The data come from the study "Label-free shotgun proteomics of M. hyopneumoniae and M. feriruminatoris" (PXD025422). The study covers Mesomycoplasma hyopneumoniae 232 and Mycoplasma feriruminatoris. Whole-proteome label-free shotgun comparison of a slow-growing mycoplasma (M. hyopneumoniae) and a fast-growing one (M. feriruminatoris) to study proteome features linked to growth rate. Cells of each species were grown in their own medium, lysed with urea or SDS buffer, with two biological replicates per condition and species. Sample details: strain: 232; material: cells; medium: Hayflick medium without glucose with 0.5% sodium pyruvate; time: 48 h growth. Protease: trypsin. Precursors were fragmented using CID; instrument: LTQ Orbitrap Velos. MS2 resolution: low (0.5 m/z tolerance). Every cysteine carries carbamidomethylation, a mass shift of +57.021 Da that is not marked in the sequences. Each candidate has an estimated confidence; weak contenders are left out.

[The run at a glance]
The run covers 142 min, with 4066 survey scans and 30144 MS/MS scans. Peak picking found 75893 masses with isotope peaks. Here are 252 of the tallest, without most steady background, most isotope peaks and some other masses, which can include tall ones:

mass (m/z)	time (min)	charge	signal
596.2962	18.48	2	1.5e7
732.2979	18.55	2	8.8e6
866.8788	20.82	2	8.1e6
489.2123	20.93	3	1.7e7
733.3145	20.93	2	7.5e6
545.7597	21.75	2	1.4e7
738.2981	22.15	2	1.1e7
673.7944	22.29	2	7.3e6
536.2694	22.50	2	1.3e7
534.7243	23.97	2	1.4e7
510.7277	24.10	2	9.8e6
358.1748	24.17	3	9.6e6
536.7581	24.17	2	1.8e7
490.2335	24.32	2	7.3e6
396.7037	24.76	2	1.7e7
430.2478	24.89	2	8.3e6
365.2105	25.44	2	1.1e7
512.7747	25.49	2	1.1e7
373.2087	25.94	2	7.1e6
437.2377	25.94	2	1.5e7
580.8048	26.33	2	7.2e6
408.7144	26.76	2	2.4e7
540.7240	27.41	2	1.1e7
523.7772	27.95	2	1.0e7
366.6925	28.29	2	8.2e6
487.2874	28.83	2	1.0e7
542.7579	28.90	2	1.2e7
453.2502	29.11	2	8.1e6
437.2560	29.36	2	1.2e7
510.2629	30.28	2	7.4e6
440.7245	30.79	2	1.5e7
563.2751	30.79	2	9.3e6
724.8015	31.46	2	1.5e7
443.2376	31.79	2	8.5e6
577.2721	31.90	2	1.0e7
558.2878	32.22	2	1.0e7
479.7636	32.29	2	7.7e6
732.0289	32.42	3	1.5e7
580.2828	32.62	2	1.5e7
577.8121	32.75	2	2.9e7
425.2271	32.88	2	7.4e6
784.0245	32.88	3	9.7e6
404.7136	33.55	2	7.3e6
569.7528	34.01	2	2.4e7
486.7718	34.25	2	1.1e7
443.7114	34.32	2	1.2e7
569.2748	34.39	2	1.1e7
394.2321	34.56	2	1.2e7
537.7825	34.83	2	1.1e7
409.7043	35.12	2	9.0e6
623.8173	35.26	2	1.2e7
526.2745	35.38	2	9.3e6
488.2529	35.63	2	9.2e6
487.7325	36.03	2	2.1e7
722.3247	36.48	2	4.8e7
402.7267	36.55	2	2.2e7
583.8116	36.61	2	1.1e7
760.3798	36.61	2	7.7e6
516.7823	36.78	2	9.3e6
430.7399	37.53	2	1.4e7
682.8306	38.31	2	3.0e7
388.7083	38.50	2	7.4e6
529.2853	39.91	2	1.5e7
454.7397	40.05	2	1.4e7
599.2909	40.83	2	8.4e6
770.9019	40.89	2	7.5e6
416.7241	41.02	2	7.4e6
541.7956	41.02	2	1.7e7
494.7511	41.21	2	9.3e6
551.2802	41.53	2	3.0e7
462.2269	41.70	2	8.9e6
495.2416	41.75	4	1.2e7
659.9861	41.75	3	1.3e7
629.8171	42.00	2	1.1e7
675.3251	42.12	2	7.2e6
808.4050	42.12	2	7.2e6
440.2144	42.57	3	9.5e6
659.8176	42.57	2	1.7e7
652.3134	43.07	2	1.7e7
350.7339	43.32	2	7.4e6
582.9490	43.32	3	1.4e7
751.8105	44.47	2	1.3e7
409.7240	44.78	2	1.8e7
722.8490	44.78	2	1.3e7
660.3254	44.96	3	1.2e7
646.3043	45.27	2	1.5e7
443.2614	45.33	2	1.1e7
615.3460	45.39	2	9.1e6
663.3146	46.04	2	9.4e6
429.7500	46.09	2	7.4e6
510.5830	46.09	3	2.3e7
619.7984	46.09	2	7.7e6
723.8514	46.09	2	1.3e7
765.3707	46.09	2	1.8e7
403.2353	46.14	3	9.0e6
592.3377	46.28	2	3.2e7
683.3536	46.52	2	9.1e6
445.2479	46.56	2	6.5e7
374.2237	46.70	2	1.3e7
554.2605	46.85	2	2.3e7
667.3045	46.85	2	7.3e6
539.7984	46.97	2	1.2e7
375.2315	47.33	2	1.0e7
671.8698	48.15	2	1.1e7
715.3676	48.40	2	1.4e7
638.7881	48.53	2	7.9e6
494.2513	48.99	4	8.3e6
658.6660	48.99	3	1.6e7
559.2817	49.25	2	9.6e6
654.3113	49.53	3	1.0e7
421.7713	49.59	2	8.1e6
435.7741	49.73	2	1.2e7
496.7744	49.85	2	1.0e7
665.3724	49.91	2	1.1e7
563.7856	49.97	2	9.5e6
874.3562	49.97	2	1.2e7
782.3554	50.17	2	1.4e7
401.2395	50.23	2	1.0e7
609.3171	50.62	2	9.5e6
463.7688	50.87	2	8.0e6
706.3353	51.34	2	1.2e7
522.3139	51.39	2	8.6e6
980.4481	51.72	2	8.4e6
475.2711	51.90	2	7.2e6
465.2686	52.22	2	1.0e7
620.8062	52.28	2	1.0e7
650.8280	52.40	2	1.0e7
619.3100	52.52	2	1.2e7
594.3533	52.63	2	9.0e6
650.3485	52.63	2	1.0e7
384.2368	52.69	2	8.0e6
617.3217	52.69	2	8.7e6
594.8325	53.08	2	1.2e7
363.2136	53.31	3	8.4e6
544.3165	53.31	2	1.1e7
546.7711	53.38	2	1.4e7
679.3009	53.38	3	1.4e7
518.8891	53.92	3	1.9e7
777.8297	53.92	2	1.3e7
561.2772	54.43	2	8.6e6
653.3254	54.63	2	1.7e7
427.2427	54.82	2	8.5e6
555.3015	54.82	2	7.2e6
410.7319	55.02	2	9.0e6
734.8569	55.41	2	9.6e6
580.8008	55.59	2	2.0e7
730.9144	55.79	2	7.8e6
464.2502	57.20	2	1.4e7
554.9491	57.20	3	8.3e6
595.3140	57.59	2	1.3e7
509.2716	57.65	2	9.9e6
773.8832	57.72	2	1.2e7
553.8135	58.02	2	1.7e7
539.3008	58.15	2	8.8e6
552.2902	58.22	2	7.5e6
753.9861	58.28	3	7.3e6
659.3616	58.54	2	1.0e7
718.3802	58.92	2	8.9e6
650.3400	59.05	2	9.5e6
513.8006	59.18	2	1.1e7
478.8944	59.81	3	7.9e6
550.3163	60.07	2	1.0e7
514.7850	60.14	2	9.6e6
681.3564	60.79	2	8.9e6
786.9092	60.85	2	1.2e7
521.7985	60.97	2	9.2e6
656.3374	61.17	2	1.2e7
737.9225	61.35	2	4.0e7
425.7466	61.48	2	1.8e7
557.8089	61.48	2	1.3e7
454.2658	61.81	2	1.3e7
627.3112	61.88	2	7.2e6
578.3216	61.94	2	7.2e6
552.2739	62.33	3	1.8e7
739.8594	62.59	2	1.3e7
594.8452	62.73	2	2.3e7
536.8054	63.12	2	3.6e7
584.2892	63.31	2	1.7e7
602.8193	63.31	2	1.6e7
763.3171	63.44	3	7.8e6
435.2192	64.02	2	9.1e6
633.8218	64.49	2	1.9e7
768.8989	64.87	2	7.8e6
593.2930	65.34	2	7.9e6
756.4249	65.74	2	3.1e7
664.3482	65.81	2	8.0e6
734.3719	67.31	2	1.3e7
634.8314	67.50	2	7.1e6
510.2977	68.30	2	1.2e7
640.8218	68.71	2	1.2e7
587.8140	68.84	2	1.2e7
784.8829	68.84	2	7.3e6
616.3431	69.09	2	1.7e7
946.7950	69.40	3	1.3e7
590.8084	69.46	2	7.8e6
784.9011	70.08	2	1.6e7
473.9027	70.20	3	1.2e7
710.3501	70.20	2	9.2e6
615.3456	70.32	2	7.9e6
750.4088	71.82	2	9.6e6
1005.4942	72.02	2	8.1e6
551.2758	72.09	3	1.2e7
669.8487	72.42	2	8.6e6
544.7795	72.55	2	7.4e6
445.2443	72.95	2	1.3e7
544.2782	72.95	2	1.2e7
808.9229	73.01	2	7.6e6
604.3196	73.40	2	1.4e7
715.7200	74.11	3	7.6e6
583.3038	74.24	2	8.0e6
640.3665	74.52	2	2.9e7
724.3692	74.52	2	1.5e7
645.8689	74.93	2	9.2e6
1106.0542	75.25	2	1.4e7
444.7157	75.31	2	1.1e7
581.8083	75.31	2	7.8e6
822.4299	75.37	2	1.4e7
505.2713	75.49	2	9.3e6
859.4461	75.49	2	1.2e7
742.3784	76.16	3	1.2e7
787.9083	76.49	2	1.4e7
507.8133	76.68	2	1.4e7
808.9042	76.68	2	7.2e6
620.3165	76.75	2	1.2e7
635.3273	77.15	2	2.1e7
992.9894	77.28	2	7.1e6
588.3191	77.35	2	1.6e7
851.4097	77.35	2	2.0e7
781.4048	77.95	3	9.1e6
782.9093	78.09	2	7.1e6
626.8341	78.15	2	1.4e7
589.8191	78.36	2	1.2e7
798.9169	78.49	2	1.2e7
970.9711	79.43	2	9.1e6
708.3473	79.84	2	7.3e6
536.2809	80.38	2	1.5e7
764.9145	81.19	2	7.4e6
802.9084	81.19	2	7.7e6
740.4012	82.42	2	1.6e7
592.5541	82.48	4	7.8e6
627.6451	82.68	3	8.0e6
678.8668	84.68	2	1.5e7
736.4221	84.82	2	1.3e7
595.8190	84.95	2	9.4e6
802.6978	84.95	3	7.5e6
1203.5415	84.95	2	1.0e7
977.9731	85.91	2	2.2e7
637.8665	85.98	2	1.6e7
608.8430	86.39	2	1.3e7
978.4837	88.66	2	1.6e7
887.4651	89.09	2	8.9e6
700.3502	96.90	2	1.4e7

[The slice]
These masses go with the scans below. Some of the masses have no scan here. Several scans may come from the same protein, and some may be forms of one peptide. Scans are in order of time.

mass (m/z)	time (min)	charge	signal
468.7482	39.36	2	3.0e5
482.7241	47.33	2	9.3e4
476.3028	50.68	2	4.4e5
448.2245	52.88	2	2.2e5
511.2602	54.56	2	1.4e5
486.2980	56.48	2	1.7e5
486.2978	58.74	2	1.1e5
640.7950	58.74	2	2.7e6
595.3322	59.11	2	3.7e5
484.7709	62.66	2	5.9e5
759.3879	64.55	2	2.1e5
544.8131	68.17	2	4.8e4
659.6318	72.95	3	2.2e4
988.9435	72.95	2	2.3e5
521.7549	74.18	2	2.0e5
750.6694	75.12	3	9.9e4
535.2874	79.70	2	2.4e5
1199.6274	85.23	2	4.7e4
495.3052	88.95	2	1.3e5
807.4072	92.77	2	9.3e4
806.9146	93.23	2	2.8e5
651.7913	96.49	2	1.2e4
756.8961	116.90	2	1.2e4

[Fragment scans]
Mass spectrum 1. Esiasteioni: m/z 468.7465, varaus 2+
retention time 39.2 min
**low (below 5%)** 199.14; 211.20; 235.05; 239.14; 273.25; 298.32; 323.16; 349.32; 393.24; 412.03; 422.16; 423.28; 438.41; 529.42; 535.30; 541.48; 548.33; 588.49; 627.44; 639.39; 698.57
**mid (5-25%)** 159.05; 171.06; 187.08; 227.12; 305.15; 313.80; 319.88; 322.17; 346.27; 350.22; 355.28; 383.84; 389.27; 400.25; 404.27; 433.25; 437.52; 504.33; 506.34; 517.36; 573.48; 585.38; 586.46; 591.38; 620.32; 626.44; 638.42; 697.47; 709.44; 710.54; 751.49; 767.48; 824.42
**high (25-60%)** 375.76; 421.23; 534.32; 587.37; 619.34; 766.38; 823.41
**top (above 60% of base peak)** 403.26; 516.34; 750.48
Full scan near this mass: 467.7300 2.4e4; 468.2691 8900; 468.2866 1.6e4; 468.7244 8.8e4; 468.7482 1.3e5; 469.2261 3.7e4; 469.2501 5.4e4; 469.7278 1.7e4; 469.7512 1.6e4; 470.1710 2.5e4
Explained peaks:
ion	m/z
a2	159.05
b2	187.08
a3	322.17
y3	346.27
b3	350.22
y7++	375.76
a4	393.24
y4	403.26
y4 13C	404.27
b4	421.23
b4 13C	422.16
a5	506.34
y5	516.34
y5 13C	517.36
b5	534.32
b5 13C	535.30
y6	587.37
y6 13C	588.49
b6	591.38
y7	750.48
y7 13C	751.49
Matches:
1. SVYAIGGNR (85%)
From: Xylose transport system permease protein XylH (mhp513, Q600E2, Mesomycoplasma hyopneumoniae)

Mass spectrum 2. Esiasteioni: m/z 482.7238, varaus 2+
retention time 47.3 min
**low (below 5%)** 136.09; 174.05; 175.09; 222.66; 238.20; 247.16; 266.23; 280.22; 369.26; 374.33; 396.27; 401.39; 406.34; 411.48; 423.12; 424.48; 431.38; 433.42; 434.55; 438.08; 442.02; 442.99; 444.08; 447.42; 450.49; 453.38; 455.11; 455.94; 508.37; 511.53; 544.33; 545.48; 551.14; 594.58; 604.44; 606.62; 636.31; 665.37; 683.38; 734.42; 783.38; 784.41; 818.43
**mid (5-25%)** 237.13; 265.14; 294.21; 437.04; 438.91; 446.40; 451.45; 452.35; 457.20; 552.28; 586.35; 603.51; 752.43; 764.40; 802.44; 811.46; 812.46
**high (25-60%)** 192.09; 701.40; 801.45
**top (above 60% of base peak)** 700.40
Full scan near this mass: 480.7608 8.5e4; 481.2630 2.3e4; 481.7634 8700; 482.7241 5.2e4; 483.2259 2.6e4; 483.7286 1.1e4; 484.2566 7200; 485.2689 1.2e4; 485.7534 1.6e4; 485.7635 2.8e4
Explained peaks:
ion	m/z
a2	237.13
b2-H2O	247.16
b2	265.14
y2	294.21
y3	457.20
b4	508.37
y4	586.35
y5-NH3	683.38
y5	700.40
y5 13C	701.40
y6-H2O	783.38
y6-NH3	784.41
y6	801.45
y6 13C	802.44
b6	818.43
Matches:
1. YTNEYFK (99%)
From: Cysteine--tRNA ligase (cysS, Q5ZZP6, Mesomycoplasma hyopneumoniae)

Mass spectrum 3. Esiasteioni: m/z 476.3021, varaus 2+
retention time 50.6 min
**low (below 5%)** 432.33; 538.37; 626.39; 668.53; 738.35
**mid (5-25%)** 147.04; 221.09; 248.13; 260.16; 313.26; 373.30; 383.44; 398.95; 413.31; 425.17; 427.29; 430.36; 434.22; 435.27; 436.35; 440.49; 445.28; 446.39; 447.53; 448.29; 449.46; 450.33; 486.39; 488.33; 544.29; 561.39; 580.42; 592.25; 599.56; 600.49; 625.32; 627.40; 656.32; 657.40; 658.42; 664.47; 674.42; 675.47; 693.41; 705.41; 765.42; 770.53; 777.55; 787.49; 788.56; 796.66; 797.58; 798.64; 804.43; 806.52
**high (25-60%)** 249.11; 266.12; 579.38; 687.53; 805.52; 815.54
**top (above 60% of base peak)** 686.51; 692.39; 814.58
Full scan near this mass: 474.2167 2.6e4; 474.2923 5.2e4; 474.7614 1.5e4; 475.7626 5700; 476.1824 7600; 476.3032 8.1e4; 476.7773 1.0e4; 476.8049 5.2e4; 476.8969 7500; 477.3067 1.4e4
Explained peaks:
ion	m/z
y1	147.04
b2-H2O	248.13
b2-NH3	249.11
y2	260.16
b2	266.12
y3	373.30
b4-H2O	448.29
y4	486.39
b5-H2O	561.39
b5	579.38
b5 13C	580.42
y5	599.56
a6	664.47
y6-H2O	668.53
b6-H2O	674.42
b6-H2O 13C	675.47
y6	686.51
y6 13C	687.53
b6	692.39
b6 13C	693.41
a7	777.55
b7-H2O	787.49
y7-NH3	797.58
y7-NH3 13C	798.64
b7	805.52
b7 13C	806.52
y7	814.58
y7 13C	815.54
Matches:
1. HQSILLIK (99%)
From: Alkaline amylopullulanas (mhp605, Q5ZZV2, Mesomycoplasma hyopneumoniae)

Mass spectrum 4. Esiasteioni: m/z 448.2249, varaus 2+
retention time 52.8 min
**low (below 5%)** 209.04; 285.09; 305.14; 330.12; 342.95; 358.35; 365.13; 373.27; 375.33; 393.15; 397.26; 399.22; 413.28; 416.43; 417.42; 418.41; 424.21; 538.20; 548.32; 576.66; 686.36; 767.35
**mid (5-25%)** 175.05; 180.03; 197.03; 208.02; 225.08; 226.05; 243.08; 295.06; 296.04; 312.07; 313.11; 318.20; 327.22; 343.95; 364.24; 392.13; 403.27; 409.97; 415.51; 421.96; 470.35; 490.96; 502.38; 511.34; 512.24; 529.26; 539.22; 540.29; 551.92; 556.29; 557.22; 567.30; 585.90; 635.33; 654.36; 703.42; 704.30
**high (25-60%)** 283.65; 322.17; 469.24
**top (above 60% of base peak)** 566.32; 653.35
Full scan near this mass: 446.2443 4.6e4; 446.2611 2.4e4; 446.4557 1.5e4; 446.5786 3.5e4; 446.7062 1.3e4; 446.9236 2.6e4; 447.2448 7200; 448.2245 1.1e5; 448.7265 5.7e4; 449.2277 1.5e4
Explained peaks:
ion	m/z
y1	175.05
b2-H2O	225.08
b2	243.08
y4++	283.65
y2-NH3	305.14
b3-H2O	312.07
b3-NH3	313.11
y2	322.17
y5++	327.22
b3	330.12
a4	399.22
y3	469.24
y3 13C	470.35
y4-H2O	548.32
b5-H2O	556.29
b5-NH3	557.22
y4	566.32
y4 13C	567.30
y5-H2O	635.33
y5	653.35
y5 13C	654.36
b6-NH3	704.30
y6	767.35
Matches:
1. QNSPFFR (99%)
From: Alkaline amylopullulanas (mhp605, Q5ZZV2, Mesomycoplasma hyopneumoniae)

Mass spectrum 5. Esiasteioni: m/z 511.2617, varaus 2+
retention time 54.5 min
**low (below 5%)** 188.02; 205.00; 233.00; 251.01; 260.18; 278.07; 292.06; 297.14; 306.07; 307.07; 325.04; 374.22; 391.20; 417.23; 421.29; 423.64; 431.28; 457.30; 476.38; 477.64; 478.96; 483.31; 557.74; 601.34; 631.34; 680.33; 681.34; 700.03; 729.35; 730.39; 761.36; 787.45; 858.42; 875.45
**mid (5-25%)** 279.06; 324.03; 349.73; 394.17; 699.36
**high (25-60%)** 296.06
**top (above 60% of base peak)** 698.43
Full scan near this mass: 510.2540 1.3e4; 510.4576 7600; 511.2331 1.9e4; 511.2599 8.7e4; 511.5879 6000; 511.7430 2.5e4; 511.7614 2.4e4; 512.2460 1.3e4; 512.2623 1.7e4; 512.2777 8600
Explained peaks:
ion	m/z
a2	296.06
b2-NH3	307.07
b2	324.03
y6++	349.73
y5	601.34
b5-NH3	631.34
y6	698.43
y6 13C	699.36
Matches:
1. CYPNLNIK (99%)
From: Alkaline amylopullulanas (mhp605, Q5ZZV2, Mesomycoplasma hyopneumoniae)

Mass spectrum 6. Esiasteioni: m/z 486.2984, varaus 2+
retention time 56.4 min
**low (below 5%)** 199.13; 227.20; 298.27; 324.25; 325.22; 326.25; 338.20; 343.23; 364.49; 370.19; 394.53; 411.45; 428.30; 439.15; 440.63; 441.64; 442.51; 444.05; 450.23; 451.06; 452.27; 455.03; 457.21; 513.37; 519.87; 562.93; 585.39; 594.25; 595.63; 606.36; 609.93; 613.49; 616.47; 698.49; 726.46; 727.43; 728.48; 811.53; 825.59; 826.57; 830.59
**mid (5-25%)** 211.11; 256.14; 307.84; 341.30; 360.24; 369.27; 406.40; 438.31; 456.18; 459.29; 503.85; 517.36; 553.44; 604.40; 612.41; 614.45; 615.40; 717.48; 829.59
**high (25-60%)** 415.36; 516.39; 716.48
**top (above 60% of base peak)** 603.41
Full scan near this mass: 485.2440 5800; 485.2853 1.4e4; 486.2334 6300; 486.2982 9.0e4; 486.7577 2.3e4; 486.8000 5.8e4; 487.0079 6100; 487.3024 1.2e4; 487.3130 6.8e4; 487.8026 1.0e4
Explained peaks:
ion	m/z
b3	256.14
a4	341.30
y3-NH3	343.23
y3	360.24
b4	369.27
b4 13C	370.19
y8-H2O++	406.40
y8++	415.36
a5	428.30
b5-H2O	438.31
b5-H2O 13C	439.15
b5	456.18
b5 13C	457.21
y4	459.29
b6	513.37
y5	516.39
y5 13C	517.36
y6	603.41
y6 13C	604.40
b7	612.41
b7 13C	613.49
y7	716.48
y7 13C	717.48
b8	726.46
b8 13C	727.43
b9	825.59
b9 13C	826.57
y8	829.59
y8 13C	830.59
Matches:
1. AALLSGVNVK (99%)
From: Xylose transport system permease protein XylH (mhp513, Q600E2, Mesomycoplasma hyopneumoniae)

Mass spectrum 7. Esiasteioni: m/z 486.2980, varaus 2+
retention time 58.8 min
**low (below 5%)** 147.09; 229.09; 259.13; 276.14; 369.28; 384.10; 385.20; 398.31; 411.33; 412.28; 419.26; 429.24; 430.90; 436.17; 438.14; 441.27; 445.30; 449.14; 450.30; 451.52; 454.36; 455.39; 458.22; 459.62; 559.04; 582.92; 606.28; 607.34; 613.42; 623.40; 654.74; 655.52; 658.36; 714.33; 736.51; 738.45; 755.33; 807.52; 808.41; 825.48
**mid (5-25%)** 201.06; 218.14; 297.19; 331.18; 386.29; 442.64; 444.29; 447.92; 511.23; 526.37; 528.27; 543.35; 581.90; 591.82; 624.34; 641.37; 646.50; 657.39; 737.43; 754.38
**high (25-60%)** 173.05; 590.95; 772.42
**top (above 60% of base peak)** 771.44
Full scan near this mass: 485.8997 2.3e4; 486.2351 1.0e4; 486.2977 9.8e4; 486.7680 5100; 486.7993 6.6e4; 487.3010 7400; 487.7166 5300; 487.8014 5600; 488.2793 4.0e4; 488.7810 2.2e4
Explained peaks:
ion	m/z
y1	147.09
a2	173.05
b2	201.06
y2	218.14
b3-H2O	297.19
y3	331.18
y7++	386.29
b4	429.24
y8++	442.64
y4	444.29
y4 13C	445.30
b5-NH3	511.23
y5-NH3	526.37
b5	528.27
y5	543.35
b6-H2O	623.40
b6-NH3	624.34
b6	641.37
y6	657.39
y6 13C	658.36
b7-NH3	737.43
b7-NH3 13C	738.45
b7	754.38
b7 13C	755.33
y7	771.44
y7 13C	772.42
b8-H2O	807.52
b8-NH3	808.41
b8	825.48
Matches:
1. SLNNVLLAK (99%)
From: Cysteine--tRNA ligase (cysS, Q5ZZP6, Mesomycoplasma hyopneumoniae)

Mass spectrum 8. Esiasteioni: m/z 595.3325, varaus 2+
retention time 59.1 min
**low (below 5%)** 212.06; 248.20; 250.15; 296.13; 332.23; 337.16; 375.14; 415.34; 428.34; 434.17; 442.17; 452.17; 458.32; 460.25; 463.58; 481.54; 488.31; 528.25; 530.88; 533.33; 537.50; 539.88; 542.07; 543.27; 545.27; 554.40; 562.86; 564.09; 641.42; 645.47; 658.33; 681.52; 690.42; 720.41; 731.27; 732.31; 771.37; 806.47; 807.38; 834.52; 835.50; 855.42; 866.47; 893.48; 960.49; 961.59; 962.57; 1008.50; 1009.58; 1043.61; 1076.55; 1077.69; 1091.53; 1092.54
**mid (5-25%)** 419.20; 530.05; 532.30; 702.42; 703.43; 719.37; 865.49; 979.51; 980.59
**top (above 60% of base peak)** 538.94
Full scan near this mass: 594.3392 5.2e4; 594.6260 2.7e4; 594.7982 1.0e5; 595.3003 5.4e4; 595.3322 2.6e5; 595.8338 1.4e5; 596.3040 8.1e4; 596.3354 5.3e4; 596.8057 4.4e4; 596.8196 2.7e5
Explained peaks:
ion	m/z
y3	332.23
y4	419.20
a4	460.25
b4	488.31
b5-NH3	528.25
y5	532.30
y5 13C	533.33
y10++	538.94
b5	545.27
y6	645.47
b6	658.33
y7	702.42
y7 13C	703.43
y8	865.49
y8 13C	866.47
y9-H2O	961.59
y9	979.51
y9 13C	980.59
y10	1076.55
y10 13C	1077.69
Matches:
1. IPNYGIISGQK (99%)
From: Cysteine--tRNA ligase (cysS, Q5ZZP6, Mesomycoplasma hyopneumoniae)

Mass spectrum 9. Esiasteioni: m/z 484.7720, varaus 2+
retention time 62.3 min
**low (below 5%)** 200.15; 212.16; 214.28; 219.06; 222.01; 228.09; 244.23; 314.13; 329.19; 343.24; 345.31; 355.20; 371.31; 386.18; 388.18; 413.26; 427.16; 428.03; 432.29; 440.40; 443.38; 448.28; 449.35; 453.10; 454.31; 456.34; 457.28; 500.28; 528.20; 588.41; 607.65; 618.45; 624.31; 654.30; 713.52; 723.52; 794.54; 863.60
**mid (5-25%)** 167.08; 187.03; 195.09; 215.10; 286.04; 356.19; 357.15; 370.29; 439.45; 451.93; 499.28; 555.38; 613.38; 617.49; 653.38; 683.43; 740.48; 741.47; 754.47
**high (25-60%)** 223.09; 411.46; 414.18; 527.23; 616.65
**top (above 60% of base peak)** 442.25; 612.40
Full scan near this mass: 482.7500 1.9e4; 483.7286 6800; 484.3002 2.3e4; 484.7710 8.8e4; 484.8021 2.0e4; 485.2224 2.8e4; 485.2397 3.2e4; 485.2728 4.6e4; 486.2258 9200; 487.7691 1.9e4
Explained peaks: nothing assigned
Matches: unknown

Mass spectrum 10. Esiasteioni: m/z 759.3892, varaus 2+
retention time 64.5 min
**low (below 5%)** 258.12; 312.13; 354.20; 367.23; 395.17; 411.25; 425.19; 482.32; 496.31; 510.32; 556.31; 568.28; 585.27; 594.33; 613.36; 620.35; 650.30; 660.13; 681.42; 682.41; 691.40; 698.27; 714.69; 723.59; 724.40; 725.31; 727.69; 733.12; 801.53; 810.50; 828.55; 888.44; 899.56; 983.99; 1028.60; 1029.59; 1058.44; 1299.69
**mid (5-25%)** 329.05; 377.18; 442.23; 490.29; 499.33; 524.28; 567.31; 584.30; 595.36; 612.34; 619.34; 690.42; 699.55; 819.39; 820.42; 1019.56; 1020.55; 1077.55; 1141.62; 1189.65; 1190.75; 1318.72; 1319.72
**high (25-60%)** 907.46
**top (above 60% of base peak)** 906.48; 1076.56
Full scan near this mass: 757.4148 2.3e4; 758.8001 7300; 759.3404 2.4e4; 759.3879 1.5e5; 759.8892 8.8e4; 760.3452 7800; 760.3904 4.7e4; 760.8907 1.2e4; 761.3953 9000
Explained peaks:
ion	m/z
y2-H2O	258.12
b3-NH3	312.13
b3	329.05
y3	377.18
b4-NH3	425.19
b4	442.23
b5-NH3	482.32
y4	490.29
b5	499.33
y9++	510.32
a6	584.30
b6-H2O	594.33
b6-NH3	595.36
b6	612.34
b6 13C	613.36
y5	619.34
y5 13C	620.35
b7-H2O	681.42
y6	690.42
y6 13C	691.40
b7	699.55
b8-H2O	810.50
y7	819.39
y7 13C	820.42
b8	828.55
y8-H2O	888.44
b9	899.56
y8	906.48
y8 13C	907.46
y9	1019.56
y9 13C	1020.55
b10	1028.60
b10 13C	1029.59
y10	1076.56
y10 13C	1077.55
b11	1141.62
y11	1189.65
y11 13C	1190.75
y12	1318.72
y12 13C	1319.72
Matches:
1. AQELGISEAELTEK (99%)
From: Cysteine--tRNA ligase (cysS, Q5ZZP6, Mesomycoplasma hyopneumoniae)

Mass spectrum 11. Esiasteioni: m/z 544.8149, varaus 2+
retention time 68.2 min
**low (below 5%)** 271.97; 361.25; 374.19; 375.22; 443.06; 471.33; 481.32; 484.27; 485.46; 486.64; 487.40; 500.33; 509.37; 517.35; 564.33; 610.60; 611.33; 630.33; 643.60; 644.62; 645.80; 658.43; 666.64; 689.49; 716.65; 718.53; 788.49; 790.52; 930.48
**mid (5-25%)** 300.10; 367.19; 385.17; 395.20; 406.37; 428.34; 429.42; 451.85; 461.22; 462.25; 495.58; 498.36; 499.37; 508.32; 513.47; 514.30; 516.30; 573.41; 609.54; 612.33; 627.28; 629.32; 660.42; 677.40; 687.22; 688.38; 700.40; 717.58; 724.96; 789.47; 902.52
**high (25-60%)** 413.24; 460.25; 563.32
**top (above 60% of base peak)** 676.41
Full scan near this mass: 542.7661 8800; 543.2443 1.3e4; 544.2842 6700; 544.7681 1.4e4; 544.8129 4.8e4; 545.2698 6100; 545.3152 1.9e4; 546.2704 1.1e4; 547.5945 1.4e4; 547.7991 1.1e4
Explained peaks:
ion	m/z
b3	300.10
y3	375.22
a4	385.17
b4	413.24
y4	462.25
a5	498.36
b5-H2O	508.32
y5	563.32
y5 13C	564.33
b6	627.28
y6-H2O	658.43
y6	676.41
y6 13C	677.40
y7	789.47
y7 13C	790.52
y8	902.52
Matches:
1. ADLIITSDLK (99%)
From: GTP cyclohydrolase 1 type 2 homolog (mhp064, Q601Y7, Mesomycoplasma hyopneumoniae)

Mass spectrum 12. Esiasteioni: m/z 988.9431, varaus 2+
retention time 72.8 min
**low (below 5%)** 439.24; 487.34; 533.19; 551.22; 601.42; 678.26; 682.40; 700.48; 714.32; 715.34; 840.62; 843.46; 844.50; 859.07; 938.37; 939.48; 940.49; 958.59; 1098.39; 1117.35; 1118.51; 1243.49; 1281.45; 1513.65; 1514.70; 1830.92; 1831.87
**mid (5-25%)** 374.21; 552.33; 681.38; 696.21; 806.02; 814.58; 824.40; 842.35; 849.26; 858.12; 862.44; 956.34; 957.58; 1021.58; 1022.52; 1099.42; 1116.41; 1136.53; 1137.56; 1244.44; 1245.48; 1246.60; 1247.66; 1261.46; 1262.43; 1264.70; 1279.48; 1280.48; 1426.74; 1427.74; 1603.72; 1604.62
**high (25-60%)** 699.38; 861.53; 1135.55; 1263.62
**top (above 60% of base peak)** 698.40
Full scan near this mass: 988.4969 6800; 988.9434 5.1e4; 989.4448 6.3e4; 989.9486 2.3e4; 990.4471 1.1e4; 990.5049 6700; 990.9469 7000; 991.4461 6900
Relative to scan 5, this peptide measures about 955.36 Da heavier. Shared peaks include that scan's y5 and y6. Moved by the same mass: scan 5's b2 to 1279.48 (b11 here).
Explained peaks:
ion	m/z
y3	374.21
y4	487.34
b6-H2O	533.19
b6	551.22
y5	601.42
y6-NH3	681.38
y6-NH3 13C	682.40
b7-H2O	696.21
y6	698.40
y6 13C	699.38
b7	714.32
y14++	814.58
b8-H2O	824.40
b8	842.35
y15++	858.12
y7	861.53
y7 13C	862.44
b9-H2O	938.37
b9-NH3	939.48
b9	956.34
y8	1021.58
y8 13C	1022.52
b10-H2O	1098.39
b10-NH3	1099.42
b10	1116.41
b10 13C	1117.35
y9-NH3	1118.51
y9	1135.55
y9 13C	1136.53
y10-NH3	1246.60
y10-NH3 13C	1247.66
b11-H2O	1261.46
b11-NH3	1262.43
y10	1263.62
y10 13C	1264.70
b11	1279.48
b11 13C	1280.48
y11	1426.74
y11 13C	1427.74
y12	1513.65
y12 13C	1514.70
b14	1603.72
b14 13C	1604.62
b16	1830.92
b16 13C	1831.87
Matches:
1. DFSGGSYQNCYPNLNIK (99%)
From: Alkaline amylopullulanas (mhp605, Q5ZZV2, Mesomycoplasma hyopneumoniae)

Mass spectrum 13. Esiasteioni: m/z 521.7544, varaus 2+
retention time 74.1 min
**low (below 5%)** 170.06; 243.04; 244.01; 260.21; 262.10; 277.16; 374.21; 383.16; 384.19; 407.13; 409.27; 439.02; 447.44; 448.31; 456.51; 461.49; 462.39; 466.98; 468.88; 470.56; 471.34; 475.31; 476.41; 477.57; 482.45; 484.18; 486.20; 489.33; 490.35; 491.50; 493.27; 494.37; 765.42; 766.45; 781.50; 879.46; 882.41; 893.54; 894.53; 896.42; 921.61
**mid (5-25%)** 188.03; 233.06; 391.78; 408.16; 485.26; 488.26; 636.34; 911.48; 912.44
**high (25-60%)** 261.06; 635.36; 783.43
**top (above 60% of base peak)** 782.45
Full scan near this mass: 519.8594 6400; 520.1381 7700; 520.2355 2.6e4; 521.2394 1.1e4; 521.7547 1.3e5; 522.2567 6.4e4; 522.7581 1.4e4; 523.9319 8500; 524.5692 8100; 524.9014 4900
Explained peaks:
ion	m/z
a2	233.06
b2-H2O	243.04
y2	260.21
b2	261.06
y3	374.21
y6++	391.78
b3	408.16
b3 13C	409.27
y4-NH3	471.34
y4	488.26
y4 13C	489.33
y5	635.36
y5 13C	636.34
y6	782.45
y6 13C	783.43
y7	911.48
y7 13C	912.44
Matches:
1. MEFFNNLK (99%)
From: Xylose transport system permease protein XylH (mhp513, Q600E2, Mesomycoplasma hyopneumoniae)

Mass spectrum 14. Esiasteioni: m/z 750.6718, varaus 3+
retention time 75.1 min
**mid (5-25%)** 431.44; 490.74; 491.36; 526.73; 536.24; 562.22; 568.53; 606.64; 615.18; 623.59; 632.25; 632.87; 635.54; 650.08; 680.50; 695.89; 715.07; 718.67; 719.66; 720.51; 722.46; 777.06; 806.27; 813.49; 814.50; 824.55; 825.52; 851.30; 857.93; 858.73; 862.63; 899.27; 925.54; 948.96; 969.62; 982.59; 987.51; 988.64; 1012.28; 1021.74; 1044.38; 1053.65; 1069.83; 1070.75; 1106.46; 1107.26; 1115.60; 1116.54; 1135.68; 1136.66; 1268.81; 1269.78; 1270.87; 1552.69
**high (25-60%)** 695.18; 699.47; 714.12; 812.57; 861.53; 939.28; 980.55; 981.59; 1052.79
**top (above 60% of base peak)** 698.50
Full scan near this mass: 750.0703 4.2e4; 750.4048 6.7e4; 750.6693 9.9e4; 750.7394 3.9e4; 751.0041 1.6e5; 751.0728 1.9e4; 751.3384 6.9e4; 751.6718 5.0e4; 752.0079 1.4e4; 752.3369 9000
Compared with scan 12, this peptide measures about 273.12 Da heavier. Recurring here: scan 12's y6, y7, y8, y9 and y15++. Shifted by that mass: that scan's b6 to 824.55 (b8 here), b7 to 987.51 (b9 here), b8 to 1115.60 (b10 here), b11 to 1552.69 (b13 here).
Explained peaks:
ion	m/z
y7++	431.44
b4	536.24
y9++	568.53
b11++	615.18
y10++	632.25
y6-H2O or b6	680.50
b12++	695.18
y6	698.50
y6 13C	699.47
y11++	714.12
b13++ or y13-H2O++	777.06
b8	824.55
y15++	857.93
y7	861.53
y7 13C	862.63
b16++	939.28
b9	987.51
y8	1021.74
b18++	1052.79
b10	1115.60
b10 13C	1116.54
y9	1135.68
y9 13C	1136.66
b13	1552.69
Matches:
1. ICDFSGGSYQNCYPNLNIK (99%)
From: Alkaline amylopullulanas (mhp605, Q5ZZV2, Mesomycoplasma hyopneumoniae)

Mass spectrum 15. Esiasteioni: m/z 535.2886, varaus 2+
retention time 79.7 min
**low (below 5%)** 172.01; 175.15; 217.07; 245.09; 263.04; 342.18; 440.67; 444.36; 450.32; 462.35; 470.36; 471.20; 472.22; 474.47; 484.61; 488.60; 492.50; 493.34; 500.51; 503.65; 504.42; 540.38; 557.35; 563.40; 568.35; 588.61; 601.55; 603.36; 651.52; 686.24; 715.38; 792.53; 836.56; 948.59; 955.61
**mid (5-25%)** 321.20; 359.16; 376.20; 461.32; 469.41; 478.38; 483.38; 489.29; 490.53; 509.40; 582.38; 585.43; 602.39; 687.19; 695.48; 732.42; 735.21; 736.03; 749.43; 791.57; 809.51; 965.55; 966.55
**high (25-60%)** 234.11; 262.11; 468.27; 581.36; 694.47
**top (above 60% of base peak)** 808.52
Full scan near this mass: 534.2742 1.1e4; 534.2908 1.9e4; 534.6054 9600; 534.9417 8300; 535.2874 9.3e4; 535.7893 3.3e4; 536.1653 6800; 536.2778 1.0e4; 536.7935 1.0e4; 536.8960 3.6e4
Explained peaks:
ion	m/z
y2-NH3	217.07
a2 or y2	234.11
b2-NH3	245.09
b2	262.11
y3	321.20
b3-NH3	359.16
b3	376.20
y4-H2O	450.32
a4	461.32
y4	468.27
y4 13C	469.41
b4-H2O	471.20
b4-NH3	472.22
y8++	478.38
b4	489.29
y5-H2O	563.40
y5	581.36
y5 13C	582.38
b5-NH3	585.43
b5	602.39
b5 13C	603.36
y6	694.47
y6 13C	695.48
b6-NH3	732.42
b6	749.43
y7	808.52
y7 13C	809.51
y8	955.61
Matches:
1. NFNILFSSK (99%)
From: Alkaline amylopullulanas (mhp605, Q5ZZV2, Mesomycoplasma hyopneumoniae)

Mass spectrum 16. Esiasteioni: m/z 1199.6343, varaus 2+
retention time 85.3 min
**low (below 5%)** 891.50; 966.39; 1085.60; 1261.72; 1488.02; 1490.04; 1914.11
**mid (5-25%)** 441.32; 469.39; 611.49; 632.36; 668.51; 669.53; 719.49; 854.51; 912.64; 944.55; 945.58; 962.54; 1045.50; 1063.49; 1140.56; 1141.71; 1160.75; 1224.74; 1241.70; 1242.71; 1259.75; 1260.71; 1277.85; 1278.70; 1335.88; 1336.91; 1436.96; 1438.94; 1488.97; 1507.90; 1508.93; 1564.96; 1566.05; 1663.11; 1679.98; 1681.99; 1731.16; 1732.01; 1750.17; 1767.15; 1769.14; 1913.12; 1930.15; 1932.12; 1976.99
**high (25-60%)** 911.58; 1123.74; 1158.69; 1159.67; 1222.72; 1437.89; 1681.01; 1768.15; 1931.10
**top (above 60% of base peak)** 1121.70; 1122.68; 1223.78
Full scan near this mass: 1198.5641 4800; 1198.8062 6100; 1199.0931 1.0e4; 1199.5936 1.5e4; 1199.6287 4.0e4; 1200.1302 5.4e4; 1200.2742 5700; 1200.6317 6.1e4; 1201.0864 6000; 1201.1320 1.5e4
Explained peaks:
ion	m/z
a5	441.32
b5	469.39
y5	611.49
b6	632.36
y6 or y13++	668.51
b7	719.49
y8	854.51
b9	891.50
y9	911.58
y9 13C	912.64
b10-H2O	944.55
b10	962.54
b11-H2O	1045.50
b11	1063.49
y11	1121.70
b12-H2O	1158.69
y12	1222.72
b13-H2O	1259.75
b13	1277.85
b13 13C	1278.70
y13	1335.88
y14	1436.96
b15	1488.02
y15	1507.90
y16	1564.96
y17	1679.98
b18	1731.16
y18	1767.15
y19-NH3	1913.12
y19-NH3 13C	1914.11
y19	1930.15
Matches:
1. GAQLVYSN[Deamidated]GATLTPIGSVGSTYIK (98%)
From: Xylose transport system permease protein XylH (mhp513, Q600E2, Mesomycoplasma hyopneumoniae)

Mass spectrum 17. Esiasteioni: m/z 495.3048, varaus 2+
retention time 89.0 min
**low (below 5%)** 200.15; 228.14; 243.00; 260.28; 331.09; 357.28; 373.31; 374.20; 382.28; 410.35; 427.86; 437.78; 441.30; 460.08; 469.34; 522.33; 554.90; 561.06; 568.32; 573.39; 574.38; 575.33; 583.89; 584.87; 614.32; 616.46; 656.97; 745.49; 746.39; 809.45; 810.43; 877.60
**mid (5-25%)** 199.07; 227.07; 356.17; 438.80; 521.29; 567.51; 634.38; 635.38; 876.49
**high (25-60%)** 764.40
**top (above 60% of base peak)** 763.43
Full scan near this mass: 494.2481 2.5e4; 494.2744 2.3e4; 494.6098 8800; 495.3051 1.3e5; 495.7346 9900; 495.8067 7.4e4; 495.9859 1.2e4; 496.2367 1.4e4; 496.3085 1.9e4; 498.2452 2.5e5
Explained peaks:
ion	m/z
a2	199.07
b2	227.07
b3	356.17
y6-H2O++	373.31
y3	374.20
y7++	438.80
a4	441.30
b4	469.34
y4	521.29
y4 13C	522.33
y5	634.38
y5 13C	635.38
y6	763.43
y6 13C	764.40
y7	876.49
y7 13C	877.60
Matches:
1. ILEIFNIK (99%)
From: Cysteine--tRNA ligase (cysS, Q5ZZP6, Mesomycoplasma hyopneumoniae)

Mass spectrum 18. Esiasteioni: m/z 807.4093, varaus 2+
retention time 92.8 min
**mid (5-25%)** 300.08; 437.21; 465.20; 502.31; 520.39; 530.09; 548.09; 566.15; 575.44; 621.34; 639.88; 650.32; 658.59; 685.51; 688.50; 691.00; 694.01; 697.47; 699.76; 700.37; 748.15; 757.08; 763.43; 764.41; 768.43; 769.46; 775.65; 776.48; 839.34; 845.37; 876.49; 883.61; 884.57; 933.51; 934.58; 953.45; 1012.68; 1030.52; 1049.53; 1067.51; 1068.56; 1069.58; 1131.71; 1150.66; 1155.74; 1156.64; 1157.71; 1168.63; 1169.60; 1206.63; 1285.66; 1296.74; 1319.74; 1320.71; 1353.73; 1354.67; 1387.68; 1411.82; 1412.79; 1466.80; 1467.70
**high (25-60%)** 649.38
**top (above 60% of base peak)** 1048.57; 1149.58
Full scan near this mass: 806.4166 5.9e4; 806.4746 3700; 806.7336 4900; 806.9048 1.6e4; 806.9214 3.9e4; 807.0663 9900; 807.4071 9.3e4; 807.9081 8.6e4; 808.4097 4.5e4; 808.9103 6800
Explained peaks:
ion	m/z
b3-H2O	300.08
a4	437.21
b4	465.20
y4	502.31
b5-H2O	548.09
b5	566.15
y10++	575.44
y11-H2O++	639.88
y5	649.38
y5 13C	650.32
y12-H2O++	697.47
y13++	757.08
y6	763.43
y6 13C	764.41
y7	876.49
y8	933.51
y8 13C	934.58
y9-H2O	1030.52
y9	1048.57
y9 13C	1049.53
y10	1149.58
y10 13C	1150.66
y11	1296.74
b12	1354.67
y12	1411.82
y12 13C	1412.79
b13	1467.70
Matches:
1. TTDFTN[Deamidated]GLNFEILK (98%)
From: Alkaline amylopullulanas (mhp605, Q5ZZV2, Mesomycoplasma hyopneumoniae)

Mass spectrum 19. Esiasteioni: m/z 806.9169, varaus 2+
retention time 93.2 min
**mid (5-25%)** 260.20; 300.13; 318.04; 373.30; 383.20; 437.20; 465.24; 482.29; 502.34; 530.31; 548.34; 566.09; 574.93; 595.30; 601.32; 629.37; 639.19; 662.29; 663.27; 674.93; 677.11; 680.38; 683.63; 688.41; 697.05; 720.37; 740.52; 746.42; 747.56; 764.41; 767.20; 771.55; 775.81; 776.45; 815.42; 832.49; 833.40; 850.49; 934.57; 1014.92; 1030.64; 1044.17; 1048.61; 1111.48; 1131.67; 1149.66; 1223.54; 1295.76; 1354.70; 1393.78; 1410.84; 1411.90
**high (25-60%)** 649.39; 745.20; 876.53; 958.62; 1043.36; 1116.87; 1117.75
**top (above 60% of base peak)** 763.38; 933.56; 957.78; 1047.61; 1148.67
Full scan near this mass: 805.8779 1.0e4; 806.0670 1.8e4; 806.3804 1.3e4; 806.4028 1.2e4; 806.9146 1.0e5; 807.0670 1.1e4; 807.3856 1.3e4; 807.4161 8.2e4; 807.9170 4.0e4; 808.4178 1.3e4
Relative to scan 18, this peptide measures about 0.98 Da lighter. The peaks in common include scan 18's b4, y4, y5, y6, y7 and y8.
Explained peaks:
ion	m/z
y2	260.20
b3-H2O	300.13
b3	318.04
y3	373.30
a4	437.20
b4	465.24
y4	502.34
b5-H2O	548.34
y10++	574.93
y5	649.39
b6-H2O	662.29
b6	680.38
y12-H2O++	697.05
b7-NH3	720.37
y6	763.38
y6 13C	764.41
b8-H2O	832.49
b8	850.49
y7	876.53
y8	933.56
y8 13C	934.57
y9	1047.61
y9 13C	1048.61
b10	1111.48
y10-NH3	1131.67
y10	1148.67
y10 13C	1149.66
b11-NH3	1223.54
y11	1295.76
y12	1410.84
y12 13C	1411.90
Matches:
1. TTDFTNGLNFEILK (99%)
From: Alkaline amylopullulanas (mhp605, Q5ZZV2, Mesomycoplasma hyopneumoniae)

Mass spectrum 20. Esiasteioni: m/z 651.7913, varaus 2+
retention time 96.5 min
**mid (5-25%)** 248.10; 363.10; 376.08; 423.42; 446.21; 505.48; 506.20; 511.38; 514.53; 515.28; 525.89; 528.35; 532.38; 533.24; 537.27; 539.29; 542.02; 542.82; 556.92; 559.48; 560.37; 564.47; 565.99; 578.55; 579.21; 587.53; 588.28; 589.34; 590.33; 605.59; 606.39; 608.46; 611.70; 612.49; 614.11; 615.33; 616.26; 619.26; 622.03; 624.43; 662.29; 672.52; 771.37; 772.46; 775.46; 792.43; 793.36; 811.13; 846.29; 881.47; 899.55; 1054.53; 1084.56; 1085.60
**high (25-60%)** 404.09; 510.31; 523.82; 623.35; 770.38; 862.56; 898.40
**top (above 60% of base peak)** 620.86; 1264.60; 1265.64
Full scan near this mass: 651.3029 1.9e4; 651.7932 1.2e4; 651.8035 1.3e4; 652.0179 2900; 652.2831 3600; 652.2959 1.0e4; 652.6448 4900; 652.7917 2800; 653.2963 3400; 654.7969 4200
Explained peaks:
ion	m/z
y2	248.10
y3	363.10
a3	376.08
b3	404.09
y4	510.31
y4 13C	511.38
b4	532.38
y8++	542.82
y5-NH3	606.39
y5	623.35
y5 13C	624.43
b5-NH3	662.29
y6	770.38
y6 13C	771.37
b6-NH3	775.46
b6	792.43
b6 13C	793.36
y7-NH3	881.47
y7	898.40
y7 13C	899.55
b8	1054.53
y8	1084.56
y8 13C	1085.60
Matches:
1. CGWQFLFDTK isolated at M+1 (85%)
From: GTP cyclohydrolase 1 type 2 homolog (mhp064, Q601Y7, Mesomycoplasma hyopneumoniae)

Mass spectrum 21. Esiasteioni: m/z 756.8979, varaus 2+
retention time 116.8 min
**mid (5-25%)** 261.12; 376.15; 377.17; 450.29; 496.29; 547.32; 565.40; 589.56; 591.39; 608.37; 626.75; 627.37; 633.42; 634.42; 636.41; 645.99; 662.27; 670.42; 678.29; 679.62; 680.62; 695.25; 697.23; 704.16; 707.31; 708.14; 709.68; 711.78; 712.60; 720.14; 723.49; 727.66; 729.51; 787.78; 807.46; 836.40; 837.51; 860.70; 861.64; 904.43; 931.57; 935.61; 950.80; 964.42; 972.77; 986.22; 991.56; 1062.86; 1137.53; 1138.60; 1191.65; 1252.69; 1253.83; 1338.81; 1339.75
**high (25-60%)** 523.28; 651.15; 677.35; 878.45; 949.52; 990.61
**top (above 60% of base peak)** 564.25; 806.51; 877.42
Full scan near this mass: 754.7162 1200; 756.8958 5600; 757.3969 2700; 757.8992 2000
Explained peaks:
ion	m/z
b2	261.12
b3	376.15
y3	450.29
b4	523.28
y4-NH3	547.32
y4	564.25
y4 13C	565.40
a5	608.37
y10++	626.75
b5	636.41
y5	677.35
y5 13C	678.29
b6	707.31
b6 13C	708.14
y6	806.51
y6 13C	807.46
b7	836.40
y7	877.42
y7 13C	878.45
b8-H2O	931.57
b8	949.52
y8	990.61
y8 13C	991.56
y9	1137.53
y9 13C	1138.60
b10	1191.65
y10	1252.69
y10 13C	1253.83
b11	1338.81
b11 13C	1339.75
Matches:
1. IFDFLAEINQFR (99%)
From: Alkaline amylopullulanas (mhp605, Q5ZZV2, Mesomycoplasma hyopneumoniae)

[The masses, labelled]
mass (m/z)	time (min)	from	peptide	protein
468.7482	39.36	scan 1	SVYAIGGNR	mhp513
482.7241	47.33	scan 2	YTNEYFK	cysS
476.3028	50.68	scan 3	HQSILLIK	mhp605
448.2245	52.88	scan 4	QNSPFFR	mhp605
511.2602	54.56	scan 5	CYPNLNIK	mhp605
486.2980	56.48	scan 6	AALLSGVNVK	mhp513
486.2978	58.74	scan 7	SLNNVLLAK	cysS
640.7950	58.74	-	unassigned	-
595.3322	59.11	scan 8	IPNYGIISGQK	cysS
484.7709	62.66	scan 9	unassigned	-
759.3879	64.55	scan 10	AQELGISEAELTEK	cysS
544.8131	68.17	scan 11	ADLIITSDLK	mhp064
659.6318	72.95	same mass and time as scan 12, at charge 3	DFSGGSYQNCYPNLNIK	mhp605
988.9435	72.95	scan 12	DFSGGSYQNCYPNLNIK	mhp605
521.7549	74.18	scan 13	MEFFNNLK	mhp513
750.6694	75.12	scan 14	ICDFSGGSYQNCYPNLNIK	mhp605
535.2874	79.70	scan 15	NFNILFSSK	mhp605
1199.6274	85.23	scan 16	GAQLVYSN[Deamidated]GATLTPIGSVGSTYIK	mhp513
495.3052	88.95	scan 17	ILEIFNIK	cysS
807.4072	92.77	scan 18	TTDFTN[Deamidated]GLNFEILK	mhp605
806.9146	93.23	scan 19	TTDFTNGLNFEILK	mhp605
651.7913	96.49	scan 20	CGWQFLFDTK isolated at M+1	mhp064
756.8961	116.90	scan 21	IFDFLAEINQFR	mhp605

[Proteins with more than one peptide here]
- Scans 1, 6, 13 and 16: 4 peptides of Xylose transport system permease protein XylH (mhp513, Q600E2, Mesomycoplasma hyopneumoniae). These scans cover residues 1-8, 162-185, 289-297 and 299-308 of its 416 residues.
- Scans 2, 7, 8, 10 and 17: 5 peptides of Cysteine--tRNA ligase (cysS, Q5ZZP6, Mesomycoplasma hyopneumoniae). These scans cover residues 64-92, 135-145 and 252-260 of its 404 residues.
- Scans 3, 4, 5, 12, 14, 15, 18, 19 and 21: 8 peptides of Alkaline amylopullulanas (mhp605, Q5ZZV2, Mesomycoplasma hyopneumoniae). These scans cover residues 511-529, 548-561, 569-587, 638-646 and 657-664 of its 666 residues.
- Scans 11 and 20: 2 peptides of GTP cyclohydrolase 1 type 2 homolog (mhp064, Q601Y7, Mesomycoplasma hyopneumoniae). These scans cover residues 25-34 and 190-199 of its 257 residues.